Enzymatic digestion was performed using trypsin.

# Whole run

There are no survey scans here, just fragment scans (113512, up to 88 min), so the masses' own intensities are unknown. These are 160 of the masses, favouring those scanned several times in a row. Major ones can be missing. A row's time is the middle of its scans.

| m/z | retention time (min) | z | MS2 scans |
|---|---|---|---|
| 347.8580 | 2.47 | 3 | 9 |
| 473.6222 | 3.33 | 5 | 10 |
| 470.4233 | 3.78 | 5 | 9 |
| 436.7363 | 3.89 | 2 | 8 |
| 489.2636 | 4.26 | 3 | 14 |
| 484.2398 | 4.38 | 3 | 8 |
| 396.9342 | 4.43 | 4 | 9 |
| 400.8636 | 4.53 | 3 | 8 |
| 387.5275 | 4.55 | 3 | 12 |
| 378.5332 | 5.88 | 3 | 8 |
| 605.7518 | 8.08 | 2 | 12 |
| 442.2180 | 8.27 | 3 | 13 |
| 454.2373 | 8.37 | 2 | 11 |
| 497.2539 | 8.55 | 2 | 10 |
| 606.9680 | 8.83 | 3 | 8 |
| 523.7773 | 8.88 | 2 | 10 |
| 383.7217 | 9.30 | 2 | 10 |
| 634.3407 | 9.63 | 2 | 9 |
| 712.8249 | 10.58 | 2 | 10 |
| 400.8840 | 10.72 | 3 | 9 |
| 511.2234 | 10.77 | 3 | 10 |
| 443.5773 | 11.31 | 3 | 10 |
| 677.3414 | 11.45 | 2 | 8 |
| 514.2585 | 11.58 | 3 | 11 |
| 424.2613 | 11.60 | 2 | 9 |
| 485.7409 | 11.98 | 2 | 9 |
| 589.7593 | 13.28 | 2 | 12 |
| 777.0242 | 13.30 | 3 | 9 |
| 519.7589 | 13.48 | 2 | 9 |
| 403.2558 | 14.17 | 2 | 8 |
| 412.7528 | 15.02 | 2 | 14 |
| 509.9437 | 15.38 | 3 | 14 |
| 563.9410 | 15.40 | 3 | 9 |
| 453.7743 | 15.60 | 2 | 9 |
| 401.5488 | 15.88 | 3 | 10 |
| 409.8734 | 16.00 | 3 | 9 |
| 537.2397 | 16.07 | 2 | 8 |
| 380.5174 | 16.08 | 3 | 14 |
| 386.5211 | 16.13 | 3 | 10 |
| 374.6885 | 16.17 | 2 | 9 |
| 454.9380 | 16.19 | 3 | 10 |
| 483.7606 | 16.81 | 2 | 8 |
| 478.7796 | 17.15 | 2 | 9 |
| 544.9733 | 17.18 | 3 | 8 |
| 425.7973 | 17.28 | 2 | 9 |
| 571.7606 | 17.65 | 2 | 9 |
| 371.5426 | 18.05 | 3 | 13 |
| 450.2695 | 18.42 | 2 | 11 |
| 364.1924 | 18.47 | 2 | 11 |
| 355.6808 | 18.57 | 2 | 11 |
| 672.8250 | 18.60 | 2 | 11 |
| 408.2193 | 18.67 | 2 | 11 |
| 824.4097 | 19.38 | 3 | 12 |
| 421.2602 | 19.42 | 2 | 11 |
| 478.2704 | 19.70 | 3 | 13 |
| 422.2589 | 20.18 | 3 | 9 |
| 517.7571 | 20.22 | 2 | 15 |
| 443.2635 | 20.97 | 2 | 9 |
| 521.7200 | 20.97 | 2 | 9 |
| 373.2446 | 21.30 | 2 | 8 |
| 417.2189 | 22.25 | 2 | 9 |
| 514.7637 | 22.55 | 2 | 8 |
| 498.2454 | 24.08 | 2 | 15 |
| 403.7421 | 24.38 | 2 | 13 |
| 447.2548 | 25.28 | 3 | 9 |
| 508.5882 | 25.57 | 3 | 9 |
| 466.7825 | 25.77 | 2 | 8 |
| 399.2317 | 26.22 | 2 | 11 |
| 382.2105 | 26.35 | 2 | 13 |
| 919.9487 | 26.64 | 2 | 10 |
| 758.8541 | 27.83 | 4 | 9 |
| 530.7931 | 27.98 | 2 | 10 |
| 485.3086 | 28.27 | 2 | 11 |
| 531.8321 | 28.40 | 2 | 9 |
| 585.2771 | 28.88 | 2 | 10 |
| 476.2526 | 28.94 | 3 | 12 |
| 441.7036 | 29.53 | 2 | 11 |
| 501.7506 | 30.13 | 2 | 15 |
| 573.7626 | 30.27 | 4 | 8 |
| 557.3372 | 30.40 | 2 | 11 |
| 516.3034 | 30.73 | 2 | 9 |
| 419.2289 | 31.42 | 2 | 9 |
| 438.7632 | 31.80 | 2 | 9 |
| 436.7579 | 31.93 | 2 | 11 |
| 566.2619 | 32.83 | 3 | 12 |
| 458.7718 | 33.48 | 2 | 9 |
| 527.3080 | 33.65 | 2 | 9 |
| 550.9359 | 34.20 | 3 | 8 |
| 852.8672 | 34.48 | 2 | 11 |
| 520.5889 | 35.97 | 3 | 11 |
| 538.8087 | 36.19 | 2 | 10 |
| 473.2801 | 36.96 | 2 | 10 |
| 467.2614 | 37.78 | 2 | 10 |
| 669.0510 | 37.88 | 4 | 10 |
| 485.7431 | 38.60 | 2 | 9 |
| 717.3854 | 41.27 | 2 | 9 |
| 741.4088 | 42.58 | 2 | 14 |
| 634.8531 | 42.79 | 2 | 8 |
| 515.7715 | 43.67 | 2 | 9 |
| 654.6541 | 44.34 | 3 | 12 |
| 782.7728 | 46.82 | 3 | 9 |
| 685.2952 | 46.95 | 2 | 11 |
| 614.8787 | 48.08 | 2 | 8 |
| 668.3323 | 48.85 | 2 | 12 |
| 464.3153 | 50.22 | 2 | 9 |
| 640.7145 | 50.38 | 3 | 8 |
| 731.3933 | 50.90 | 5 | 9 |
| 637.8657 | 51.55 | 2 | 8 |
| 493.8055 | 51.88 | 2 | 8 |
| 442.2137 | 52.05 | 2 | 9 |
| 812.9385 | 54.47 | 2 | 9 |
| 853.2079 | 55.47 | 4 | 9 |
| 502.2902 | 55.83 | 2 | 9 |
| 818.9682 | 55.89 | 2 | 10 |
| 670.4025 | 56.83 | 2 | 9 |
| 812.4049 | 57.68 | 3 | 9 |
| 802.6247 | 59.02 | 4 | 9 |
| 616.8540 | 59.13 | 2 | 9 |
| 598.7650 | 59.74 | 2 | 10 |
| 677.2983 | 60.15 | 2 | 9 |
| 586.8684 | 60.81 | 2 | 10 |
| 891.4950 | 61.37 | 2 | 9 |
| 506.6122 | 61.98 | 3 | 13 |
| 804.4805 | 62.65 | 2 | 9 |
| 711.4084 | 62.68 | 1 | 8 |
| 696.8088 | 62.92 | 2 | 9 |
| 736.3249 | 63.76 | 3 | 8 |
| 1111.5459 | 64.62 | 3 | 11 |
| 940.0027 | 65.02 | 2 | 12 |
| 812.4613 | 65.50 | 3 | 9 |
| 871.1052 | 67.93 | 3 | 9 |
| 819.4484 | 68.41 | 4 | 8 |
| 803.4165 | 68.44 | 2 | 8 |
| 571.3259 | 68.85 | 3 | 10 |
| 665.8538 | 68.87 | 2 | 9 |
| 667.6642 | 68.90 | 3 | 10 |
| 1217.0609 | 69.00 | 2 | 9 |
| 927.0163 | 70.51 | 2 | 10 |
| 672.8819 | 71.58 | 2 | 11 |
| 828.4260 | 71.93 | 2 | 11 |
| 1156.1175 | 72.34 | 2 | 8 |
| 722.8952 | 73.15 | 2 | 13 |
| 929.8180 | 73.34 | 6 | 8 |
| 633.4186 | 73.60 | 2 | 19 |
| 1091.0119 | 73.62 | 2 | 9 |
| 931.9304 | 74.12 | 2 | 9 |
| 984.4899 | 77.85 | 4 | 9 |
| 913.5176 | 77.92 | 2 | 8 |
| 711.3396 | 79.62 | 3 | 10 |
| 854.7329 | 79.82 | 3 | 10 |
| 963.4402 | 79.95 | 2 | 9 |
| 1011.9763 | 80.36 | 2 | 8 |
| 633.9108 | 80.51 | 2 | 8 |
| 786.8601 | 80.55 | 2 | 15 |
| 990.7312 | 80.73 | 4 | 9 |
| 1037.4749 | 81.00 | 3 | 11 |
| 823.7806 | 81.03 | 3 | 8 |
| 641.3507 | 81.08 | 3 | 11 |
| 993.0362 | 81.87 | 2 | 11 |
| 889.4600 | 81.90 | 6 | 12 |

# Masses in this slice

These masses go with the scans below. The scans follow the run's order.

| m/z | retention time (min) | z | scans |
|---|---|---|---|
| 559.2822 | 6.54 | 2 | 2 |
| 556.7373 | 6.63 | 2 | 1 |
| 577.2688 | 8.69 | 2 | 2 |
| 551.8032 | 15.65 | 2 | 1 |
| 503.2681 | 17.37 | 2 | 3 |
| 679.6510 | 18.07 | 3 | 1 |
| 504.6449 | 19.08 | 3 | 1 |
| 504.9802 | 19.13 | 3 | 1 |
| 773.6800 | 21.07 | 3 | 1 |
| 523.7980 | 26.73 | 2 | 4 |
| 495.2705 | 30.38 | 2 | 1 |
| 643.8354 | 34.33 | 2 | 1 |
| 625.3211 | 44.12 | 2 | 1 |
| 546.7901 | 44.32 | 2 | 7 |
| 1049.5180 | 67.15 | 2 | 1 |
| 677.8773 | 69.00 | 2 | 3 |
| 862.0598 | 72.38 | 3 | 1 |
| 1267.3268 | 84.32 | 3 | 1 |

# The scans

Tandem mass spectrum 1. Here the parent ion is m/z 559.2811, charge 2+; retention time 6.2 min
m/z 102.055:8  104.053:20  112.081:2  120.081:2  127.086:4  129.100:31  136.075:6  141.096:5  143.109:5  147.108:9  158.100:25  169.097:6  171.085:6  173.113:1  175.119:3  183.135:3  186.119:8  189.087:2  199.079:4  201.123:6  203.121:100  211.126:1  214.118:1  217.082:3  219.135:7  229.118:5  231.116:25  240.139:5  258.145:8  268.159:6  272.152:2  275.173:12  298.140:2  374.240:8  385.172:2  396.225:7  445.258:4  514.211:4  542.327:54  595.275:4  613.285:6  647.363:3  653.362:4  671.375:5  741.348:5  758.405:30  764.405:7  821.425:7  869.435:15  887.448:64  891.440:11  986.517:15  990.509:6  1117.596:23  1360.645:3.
Peak labels:
mz,ion
275.17,y(2)
374.24,y(3)
542.33,y(5)
671.38,y(6)
758.41,y(7)
887.45,y(8)
986.52,y(9)
231.12,b(2)
258.15,y(2)-NH3
653.36,y(6)-H2O
869.44,y(8)-H2O
203.12,a(2)
169.10,int. PA
189.09,int. ES-CO
201.12,int. VE-CO
217.08,int. ES
229.12,int. VE
298.14,int. EPA
385.17,int. SEPA
396.23,int. PAVQ
102.06,immonium E
104.05,immonium M
What it could be:
#1 MVESEPAVQK (99%)

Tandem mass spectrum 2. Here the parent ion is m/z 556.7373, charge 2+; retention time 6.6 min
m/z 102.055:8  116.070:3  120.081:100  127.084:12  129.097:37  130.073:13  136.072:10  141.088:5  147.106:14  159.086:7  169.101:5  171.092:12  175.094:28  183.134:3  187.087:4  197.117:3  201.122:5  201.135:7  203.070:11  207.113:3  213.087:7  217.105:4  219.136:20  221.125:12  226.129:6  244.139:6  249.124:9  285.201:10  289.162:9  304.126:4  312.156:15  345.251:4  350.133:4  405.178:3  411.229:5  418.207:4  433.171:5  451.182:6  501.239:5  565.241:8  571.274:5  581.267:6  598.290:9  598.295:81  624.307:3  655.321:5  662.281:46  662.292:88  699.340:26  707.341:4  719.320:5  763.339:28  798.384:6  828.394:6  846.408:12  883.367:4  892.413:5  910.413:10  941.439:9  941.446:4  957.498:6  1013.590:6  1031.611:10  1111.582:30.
Peak labels:
mz,ion
289.16,y(2)
418.21,y(3)
565.24,y(4)
662.29,y(5)
763.34,y(6)
910.41,y(7)
203.07,b(2)
350.13,b(3)
451.18,b(4)
501.24,y(4)-CH4SO
598.30,y(5)-CH4SO
699.34,y(6)-CH4SO
846.41,y(7)-CH4SO
892.41,y(7)-H2O
433.17,b(4)-H2O
102.06,immonium E
120.08,immonium F
What it could be:
#1 DSFTPM[Oxidation]ENR (99%)

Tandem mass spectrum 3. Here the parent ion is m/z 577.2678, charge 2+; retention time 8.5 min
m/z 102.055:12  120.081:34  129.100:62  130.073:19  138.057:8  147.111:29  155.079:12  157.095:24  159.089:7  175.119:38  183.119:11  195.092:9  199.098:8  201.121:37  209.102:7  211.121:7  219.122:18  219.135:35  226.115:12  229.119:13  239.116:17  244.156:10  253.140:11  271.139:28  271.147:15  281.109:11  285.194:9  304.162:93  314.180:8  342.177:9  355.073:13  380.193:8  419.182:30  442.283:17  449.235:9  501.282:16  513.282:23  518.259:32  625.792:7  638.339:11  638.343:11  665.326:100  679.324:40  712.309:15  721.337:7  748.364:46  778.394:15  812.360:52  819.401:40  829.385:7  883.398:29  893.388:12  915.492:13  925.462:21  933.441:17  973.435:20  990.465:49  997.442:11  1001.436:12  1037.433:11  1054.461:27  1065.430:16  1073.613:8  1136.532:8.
Peak labels:
mz,ion
175.12,y(1)
304.16,y(2)
518.26,y(4)
665.33,y(5)
812.36,y(6)
883.40,y(7)
997.44,y(8)
1054.46,y(9)
157.10,b(2)
271.14,b(3)
342.18,b(4)
748.36,y(6)-CH4SO
819.40,y(7)-CH4SO
933.44,y(8)-CH4SO
990.47,y(9)-CH4SO
1037.43,y(9)-NH3
129.10,a(2)
314.18,a(4)
102.06,immonium E
120.08,immonium F
What it could be:
#1 VGNAM[Oxidation]FVDER (99%)

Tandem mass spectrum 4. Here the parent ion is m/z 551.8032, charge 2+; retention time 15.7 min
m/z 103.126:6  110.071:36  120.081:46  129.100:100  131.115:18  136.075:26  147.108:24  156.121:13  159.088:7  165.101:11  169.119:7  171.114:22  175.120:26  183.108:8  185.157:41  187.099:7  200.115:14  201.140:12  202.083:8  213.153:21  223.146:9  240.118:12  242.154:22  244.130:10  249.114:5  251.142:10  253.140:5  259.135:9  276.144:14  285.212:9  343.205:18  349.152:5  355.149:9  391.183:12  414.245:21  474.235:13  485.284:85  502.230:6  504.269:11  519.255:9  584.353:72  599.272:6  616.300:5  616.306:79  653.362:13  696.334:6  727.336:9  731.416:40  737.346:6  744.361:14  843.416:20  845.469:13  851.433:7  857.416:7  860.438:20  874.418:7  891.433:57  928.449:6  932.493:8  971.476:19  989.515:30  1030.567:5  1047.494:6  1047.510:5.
Peak labels:
mz,ion
175.12,y(1)
343.21,y(3)
414.25,y(4)
485.28,y(5)
584.35,y(6)
731.42,y(7)
845.47,y(8)
932.49,y(9)
989.52,y(10)
171.11,b(2)
519.26,b(5)
502.23,b(5)-NH3
349.15,int. SNF
120.08,immonium F
What it could be:
#1 LGSNFVAAPAR (99%)

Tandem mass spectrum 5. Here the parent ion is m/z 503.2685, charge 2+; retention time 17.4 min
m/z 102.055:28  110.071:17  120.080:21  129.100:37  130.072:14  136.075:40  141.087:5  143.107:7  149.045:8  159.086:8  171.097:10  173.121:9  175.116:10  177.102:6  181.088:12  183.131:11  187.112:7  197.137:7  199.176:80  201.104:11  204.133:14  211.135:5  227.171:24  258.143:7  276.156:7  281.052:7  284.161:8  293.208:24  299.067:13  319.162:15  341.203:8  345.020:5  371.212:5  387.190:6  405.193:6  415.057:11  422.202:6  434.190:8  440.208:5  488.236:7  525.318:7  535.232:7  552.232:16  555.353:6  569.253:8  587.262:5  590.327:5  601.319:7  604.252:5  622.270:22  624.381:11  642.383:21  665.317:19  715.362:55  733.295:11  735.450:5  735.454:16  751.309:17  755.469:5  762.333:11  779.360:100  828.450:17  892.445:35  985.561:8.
Peak labels:
mz,ion
276.16,y(2)
405.19,y(3)
552.23,y(4)
665.32,y(5)
779.36,y(6)
892.45,y(7)
258.14,y(2)-H2O
387.19,y(3)-H2O
488.24,y(4)-CH4SO
601.32,y(5)-CH4SO
715.36,y(6)-CH4SO
762.33,y(6)-NH3
828.45,y(7)-CH4SO
102.06,immonium E
What it could be:
#1 LLNLM[Oxidation]EEK (99%)

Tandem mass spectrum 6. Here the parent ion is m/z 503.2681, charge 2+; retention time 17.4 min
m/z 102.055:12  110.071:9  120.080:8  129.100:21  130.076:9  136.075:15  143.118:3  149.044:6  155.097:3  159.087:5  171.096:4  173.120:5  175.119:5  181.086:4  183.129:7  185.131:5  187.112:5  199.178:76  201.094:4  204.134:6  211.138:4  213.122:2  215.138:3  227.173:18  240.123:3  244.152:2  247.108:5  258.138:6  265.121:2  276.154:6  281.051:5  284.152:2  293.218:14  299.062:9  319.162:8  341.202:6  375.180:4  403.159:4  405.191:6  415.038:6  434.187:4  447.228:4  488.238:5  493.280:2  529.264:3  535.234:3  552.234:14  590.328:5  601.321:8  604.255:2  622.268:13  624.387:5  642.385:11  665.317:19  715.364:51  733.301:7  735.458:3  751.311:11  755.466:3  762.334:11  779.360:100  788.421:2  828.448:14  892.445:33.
The same precursor as scan 5 and at about the same time. Recurring here: that scan's y(2), y(4), y(5), y(6) and y(7).
Peak labels:
mz,ion
276.15,y(2)
552.23,y(4)
665.32,y(5)
779.36,y(6)
892.45,y(7)
227.17,b(2)
488.24,y(4)-CH4SO
601.32,y(5)-CH4SO
715.36,y(6)-CH4SO
762.33,y(6)-NH3
828.45,y(7)-CH4SO
199.18,a(2)
102.06,immonium E
What it could be:
#1 LLNLM[Oxidation]EEK (99%)

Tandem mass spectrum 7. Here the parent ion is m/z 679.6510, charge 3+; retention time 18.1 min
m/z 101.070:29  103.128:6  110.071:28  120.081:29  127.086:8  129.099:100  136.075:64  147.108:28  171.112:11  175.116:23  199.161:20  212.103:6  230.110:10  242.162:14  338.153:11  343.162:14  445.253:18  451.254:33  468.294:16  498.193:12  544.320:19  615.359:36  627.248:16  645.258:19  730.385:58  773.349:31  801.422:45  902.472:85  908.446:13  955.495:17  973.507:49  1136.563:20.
Peak labels:
mz,ion
175.12,y(1)
445.25,y(4)
544.32,y(5)
615.36,y(6)
730.39,y(7)
801.42,y(8)
902.47,y(9)
973.51,y(10)
1136.56,y(11)
498.19,b(5)
645.26,b(6)
955.50,y(10)-H2O
627.25,b(6)-H2O
171.11,int. AV
101.07,immonium Q
110.07,immonium H
120.08,immonium F
136.08,immonium Y
What it could be:
#1 THDGSFQQYATADAVQAAR (99%)

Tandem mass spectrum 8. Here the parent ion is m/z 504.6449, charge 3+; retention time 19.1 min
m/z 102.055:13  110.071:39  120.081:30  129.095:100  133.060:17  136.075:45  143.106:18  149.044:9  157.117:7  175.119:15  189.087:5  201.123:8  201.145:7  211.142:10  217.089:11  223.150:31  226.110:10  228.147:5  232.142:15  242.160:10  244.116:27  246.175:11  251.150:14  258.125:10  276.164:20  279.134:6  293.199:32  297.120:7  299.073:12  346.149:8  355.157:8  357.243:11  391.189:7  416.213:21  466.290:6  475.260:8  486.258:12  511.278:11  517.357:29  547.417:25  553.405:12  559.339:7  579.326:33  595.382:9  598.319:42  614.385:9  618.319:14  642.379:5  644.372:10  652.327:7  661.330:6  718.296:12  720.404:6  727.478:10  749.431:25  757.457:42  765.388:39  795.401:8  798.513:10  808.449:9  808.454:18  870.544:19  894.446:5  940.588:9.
Peak labels:
mz,ion
357.24,y(3)
614.39,y(5)
727.48,y(6)
798.51,y(7)
940.59,y(9)
642.38,b(6)
102.06,immonium E
What it could be:
#1 LKSEIAAAIEKPLK picked at isotope +1 (55%)

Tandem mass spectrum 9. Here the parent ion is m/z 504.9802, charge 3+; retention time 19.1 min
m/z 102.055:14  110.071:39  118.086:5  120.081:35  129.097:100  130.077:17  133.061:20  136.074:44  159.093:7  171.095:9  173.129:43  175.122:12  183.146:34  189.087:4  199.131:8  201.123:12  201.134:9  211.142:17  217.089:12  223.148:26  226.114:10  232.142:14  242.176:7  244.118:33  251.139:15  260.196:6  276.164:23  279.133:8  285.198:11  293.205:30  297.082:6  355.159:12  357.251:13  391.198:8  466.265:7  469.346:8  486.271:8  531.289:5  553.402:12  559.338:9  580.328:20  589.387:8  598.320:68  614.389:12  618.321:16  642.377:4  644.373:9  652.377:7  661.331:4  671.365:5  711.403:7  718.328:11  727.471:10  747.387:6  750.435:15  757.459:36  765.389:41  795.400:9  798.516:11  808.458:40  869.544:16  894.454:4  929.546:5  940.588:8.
Peak labels:
mz,ion
260.20,y(2)
357.25,y(3)
614.39,y(5)
727.47,y(6)
798.52,y(7)
869.54,y(8)
940.59,y(9)
642.38,b(6)
102.06,immonium E
What it could be:
#1 LKSEIAAAIEKPLK picked at isotope +2 (75%)

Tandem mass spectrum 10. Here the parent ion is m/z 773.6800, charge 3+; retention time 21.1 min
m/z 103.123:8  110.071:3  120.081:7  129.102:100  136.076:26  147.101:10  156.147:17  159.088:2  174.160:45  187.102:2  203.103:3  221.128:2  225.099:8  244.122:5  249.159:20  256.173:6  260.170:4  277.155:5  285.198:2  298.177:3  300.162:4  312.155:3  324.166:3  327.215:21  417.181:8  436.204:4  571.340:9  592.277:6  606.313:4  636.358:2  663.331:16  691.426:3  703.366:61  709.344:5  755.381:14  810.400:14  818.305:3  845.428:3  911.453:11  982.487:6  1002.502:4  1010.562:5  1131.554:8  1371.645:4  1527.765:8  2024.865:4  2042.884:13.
Peak labels:
mz,ion
436.20,y(4)
606.31,y(6)
663.33,y(7)
810.40,y(8)
911.45,y(9)
982.49,y(10)
2042.88,y(21)
277.16,b(2)
129.10,y(1)-H2O
2024.87,y(21)-H2O
249.16,a(2)
120.08,immonium F
136.08,immonium Y
What it could be:
#1 YLGDADKSEDGGEATFGGIDSSK (90%)

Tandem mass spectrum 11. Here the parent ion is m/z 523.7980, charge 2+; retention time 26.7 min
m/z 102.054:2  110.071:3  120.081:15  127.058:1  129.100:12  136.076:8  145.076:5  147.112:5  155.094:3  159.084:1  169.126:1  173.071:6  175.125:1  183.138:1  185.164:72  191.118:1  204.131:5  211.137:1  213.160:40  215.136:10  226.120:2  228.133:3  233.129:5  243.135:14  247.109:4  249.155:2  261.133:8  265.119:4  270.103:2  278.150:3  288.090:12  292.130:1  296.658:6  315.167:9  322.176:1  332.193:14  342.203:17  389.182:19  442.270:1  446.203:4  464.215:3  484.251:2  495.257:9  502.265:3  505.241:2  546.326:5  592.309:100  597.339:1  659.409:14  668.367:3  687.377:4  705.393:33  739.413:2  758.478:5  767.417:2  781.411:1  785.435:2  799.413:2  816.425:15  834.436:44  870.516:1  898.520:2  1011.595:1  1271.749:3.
Peak labels:
mz,ion
147.11,y(1)
332.19,y(3)
495.26,y(4)
592.31,y(5)
296.66,y(5)^2+
705.39,y(6)
834.44,y(7)
213.16,b(2)
342.20,b(3)
315.17,y(3)-NH3
816.43,y(7)-H2O
185.16,a(2)
243.14,int. LE
292.13,int. YQ
389.18,int. PYQ
446.20,int. PYQG
502.27,int. LPYQ
102.05,immonium E
136.08,immonium Y
What it could be:
#1 VLELPYQGK (99%)

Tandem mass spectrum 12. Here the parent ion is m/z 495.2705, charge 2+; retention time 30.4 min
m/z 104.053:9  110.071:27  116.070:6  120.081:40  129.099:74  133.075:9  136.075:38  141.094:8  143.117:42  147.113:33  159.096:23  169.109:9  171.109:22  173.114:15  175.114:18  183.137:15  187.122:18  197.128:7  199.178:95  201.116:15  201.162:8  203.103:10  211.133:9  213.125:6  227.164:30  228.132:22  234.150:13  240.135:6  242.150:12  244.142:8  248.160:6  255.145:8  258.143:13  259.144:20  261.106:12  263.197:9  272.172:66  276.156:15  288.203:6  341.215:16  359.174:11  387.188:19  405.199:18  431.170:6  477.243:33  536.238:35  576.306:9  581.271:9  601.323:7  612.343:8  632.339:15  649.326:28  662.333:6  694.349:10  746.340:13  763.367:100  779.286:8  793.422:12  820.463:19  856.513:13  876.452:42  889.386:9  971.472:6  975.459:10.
Compared with scan 6, this peptide measures about 16.00 Da lighter. The peaks in common include scan 6's y(2). Moved by the same mass: scan 6's y(4) to 536.24, y(5) to 649.33, y(6) to 763.37, y(7) to 876.45.
Peak labels:
mz,ion
147.11,y(1)
276.16,y(2)
405.20,y(3)
536.24,y(4)
649.33,y(5)
763.37,y(6)
876.45,y(7)
341.22,b(3)
258.14,y(2)-H2O
387.19,y(3)-H2O
746.34,y(6)-NH3
199.18,a(2)
359.17,int. NLM
104.05,immonium M
What it could be:
#1 LLNLMEEK (99%)

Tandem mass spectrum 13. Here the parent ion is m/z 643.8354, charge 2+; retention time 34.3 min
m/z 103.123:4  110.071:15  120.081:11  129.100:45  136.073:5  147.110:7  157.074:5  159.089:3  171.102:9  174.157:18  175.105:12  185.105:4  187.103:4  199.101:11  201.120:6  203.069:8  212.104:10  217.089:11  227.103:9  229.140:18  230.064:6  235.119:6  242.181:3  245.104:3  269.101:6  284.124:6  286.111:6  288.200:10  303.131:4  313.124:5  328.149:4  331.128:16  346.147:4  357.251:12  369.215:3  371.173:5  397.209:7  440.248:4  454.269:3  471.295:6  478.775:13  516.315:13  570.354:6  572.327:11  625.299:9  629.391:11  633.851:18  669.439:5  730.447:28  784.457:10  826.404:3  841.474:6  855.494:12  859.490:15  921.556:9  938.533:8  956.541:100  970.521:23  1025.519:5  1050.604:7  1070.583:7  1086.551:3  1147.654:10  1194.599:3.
Peak labels:
mz,ion
147.11,y(1)
357.25,y(3)
471.30,y(4)
570.35,y(5)
669.44,y(6)
784.46,y(7)
855.49,y(8)
970.52,y(9)
203.07,b(2)
454.27,y(4)-NH3
What it could be:
#1 SDIDADVVNPLK picked at isotope +1 (90%)

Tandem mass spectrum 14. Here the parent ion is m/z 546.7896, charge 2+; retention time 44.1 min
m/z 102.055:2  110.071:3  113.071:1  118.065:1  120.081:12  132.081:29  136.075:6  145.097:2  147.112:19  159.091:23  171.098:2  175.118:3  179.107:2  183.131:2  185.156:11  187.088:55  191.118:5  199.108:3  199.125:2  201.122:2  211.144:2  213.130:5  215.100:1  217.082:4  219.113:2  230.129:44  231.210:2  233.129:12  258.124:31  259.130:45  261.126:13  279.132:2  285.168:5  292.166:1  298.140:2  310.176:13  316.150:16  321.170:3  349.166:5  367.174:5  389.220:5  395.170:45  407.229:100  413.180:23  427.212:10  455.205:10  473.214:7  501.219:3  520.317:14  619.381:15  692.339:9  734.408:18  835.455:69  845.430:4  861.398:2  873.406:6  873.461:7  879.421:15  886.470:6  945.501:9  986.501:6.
Peak labels:
mz,ion
147.11,y(1)
310.18,y(2)
407.23,y(3)
520.32,y(4)
619.38,y(5)
734.41,y(6)
835.46,y(7)
258.12,b(2)
292.17,y(2)-H2O
389.22,y(3)-H2O
230.13,a(2)
211.14,int. LP
217.08,int. TD
298.14,int. TDV-H2O
316.15,int. TDV
136.08,immonium Y
159.09,immonium W
What it could be:
#1 AWTDVLPYK (99%)

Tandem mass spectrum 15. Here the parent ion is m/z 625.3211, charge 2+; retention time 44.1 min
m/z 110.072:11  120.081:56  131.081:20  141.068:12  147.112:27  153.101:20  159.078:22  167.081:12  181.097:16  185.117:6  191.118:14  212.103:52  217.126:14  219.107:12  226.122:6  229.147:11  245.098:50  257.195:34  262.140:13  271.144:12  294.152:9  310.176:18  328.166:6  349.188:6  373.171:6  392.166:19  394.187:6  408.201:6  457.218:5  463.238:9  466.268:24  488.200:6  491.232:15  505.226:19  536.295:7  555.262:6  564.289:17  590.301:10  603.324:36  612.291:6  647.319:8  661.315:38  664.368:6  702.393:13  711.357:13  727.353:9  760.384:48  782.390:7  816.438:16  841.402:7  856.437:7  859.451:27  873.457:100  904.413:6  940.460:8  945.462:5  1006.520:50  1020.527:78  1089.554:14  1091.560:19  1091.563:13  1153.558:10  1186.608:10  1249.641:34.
Peak labels:
mz,ion
147.11,y(1)
310.18,y(2)
466.27,y(4)
603.32,y(5)
702.39,y(6)
816.44,y(7)
873.46,y(8)
1020.53,y(9)
1091.56,y(10)
159.08,b(2)
647.32,b(7)
841.40,b(9)
940.46,b(10)
856.44,y(8)-NH3
141.07,b(2)-H2O
212.10,b(3)-H2O
131.08,a(2)
1249.64,parent
408.20,int. GNVH
457.22,int. HGVY
110.07,immonium H
120.08,immonium F
What it could be:
#1 ASAFGNVHGVYK (99%)

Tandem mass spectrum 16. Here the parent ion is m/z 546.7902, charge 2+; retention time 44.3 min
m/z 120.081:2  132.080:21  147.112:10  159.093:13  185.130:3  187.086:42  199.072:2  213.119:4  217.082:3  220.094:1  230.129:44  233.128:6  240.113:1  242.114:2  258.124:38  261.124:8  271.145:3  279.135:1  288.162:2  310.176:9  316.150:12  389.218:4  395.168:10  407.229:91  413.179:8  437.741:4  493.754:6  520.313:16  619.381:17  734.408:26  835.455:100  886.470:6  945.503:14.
Same precursor as scan 14 and at about the same time. The peaks in common include that scan's b(2), y(1), y(2), y(3), y(4), y(5), y(6) and y(7).
Peak labels:
mz,ion
147.11,y(1)
310.18,y(2)
407.23,y(3)
520.31,y(4)
619.38,y(5)
734.41,y(6)
835.46,y(7)
258.12,b(2)
389.22,y(3)-H2O
240.11,b(2)-H2O
230.13,a(2)
199.07,int. TD-H2O
217.08,int. TD
233.13,int. PY-CO
261.12,int. PY
316.15,int. TDV
159.09,immonium W
What it could be:
#1 AWTDVLPYK (99%)

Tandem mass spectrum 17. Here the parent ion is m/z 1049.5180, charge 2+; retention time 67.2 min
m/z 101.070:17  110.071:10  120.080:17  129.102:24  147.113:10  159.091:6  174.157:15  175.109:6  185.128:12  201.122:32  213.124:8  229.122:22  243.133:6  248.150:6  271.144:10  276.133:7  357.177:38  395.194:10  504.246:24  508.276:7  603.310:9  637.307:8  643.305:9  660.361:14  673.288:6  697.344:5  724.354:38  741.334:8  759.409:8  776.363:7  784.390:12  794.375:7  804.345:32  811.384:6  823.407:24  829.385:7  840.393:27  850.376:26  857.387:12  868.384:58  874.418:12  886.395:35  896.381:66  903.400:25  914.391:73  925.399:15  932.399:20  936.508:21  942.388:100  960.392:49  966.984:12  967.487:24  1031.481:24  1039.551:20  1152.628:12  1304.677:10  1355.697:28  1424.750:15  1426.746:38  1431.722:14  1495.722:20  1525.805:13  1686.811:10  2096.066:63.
Peak labels:
mz,ion
147.11,y(1)
395.19,y(3)
508.28,y(4)
724.35,y(6)
936.51,y(8)
1495.72,y(13)
229.12,b(2)
357.18,b(3)
504.25,b(4)
603.31,b(5)
129.10,y(1)-H2O
660.36,y(6)-CH4SO
1431.72,y(13)-CH4SO
1686.81,b(15)-NH3
201.12,a(2)
101.07,immonium Q
120.08,immonium F
What it could be:
#1 DIQFVEDN[Deamidated]SLLVSEIM[Oxidation]TK (90%)

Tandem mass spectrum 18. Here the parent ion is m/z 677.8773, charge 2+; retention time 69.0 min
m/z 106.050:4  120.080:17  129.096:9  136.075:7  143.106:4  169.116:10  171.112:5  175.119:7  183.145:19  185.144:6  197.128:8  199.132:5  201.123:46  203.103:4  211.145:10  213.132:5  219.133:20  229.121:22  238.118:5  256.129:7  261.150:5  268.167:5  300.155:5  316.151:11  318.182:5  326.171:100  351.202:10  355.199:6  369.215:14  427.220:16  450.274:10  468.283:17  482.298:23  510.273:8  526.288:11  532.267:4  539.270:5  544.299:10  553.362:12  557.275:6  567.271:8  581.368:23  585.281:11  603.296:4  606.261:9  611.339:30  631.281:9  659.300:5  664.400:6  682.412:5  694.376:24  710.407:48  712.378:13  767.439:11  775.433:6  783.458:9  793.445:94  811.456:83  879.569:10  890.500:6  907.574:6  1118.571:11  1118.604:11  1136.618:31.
Peak labels: none
What it could be: unidentified

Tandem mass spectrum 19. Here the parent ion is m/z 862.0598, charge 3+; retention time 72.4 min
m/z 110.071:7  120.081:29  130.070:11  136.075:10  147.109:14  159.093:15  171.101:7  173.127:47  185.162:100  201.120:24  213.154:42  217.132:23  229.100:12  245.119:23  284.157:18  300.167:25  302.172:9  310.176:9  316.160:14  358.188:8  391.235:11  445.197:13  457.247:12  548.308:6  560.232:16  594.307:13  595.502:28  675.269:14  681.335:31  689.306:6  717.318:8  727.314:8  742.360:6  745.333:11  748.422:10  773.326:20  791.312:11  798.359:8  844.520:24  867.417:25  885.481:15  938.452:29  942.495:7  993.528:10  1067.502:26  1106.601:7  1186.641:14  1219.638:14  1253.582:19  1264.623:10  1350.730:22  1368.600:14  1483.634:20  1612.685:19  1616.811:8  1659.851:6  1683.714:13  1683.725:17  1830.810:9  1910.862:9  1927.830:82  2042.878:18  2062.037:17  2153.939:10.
Peak labels:
mz,ion
310.18,y(2)
457.25,y(3)
594.31,y(4)
681.34,y(5)
867.42,y(6)
938.45,y(7)
1067.50,y(8)
1253.58,y(9)
1368.60,y(10)
1483.63,y(11)
1612.69,y(12)
1683.71,y(13)
1830.81,y(14)
1927.83,y(15)
2042.88,y(16)
185.16,a(2)
445.20,int. SIED
675.27,int. PFAEDD
110.07,immonium H
120.08,immonium F
136.08,immonium Y
159.09,immonium W
What it could be:
#1 IVSIEDPFAEDDWEAWSHFYK (99%)

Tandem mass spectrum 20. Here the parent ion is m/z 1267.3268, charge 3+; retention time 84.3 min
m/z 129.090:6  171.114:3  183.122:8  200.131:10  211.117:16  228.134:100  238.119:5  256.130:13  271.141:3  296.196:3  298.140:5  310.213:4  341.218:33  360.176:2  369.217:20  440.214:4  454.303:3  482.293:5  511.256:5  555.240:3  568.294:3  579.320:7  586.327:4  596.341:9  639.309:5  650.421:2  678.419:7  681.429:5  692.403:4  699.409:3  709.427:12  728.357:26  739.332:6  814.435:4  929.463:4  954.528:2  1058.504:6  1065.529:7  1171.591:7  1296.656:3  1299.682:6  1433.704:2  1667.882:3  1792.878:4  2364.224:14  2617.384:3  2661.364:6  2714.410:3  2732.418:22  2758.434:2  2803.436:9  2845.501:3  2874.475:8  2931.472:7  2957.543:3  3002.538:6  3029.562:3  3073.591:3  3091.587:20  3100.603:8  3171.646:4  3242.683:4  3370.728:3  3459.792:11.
Peak labels: none
What it could be: none found

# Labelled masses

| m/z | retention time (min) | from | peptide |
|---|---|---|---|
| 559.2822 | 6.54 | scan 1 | MVESEPAVQK |
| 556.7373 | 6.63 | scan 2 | DSFTPM[Oxidation]ENR |
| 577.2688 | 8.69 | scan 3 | VGNAM[Oxidation]FVDER |
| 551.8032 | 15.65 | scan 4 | LGSNFVAAPAR |
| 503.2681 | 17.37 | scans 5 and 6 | LLNLM[Oxidation]EEK |
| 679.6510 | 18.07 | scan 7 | THDGSFQQYATADAVQAAR |
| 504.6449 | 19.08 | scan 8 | LKSEIAAAIEKPLK picked at isotope +1 (uncertain) |
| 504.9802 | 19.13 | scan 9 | LKSEIAAAIEKPLK picked at isotope +2 (uncertain) |
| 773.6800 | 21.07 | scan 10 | YLGDADKSEDGGEATFGGIDSSK |
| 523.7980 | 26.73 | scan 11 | VLELPYQGK |
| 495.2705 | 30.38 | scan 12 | LLNLMEEK |
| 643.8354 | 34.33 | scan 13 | SDIDADVVNPLK picked at isotope +1 |
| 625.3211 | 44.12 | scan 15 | ASAFGNVHGVYK |
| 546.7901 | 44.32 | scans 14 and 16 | AWTDVLPYK |
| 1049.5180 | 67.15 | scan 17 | DIQFVEDN[Deamidated]SLLVSEIM[Oxidation]TK |
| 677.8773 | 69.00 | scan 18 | unknown |
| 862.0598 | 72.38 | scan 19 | IVSIEDPFAEDDWEAWSHFYK |
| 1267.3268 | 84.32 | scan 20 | unknown |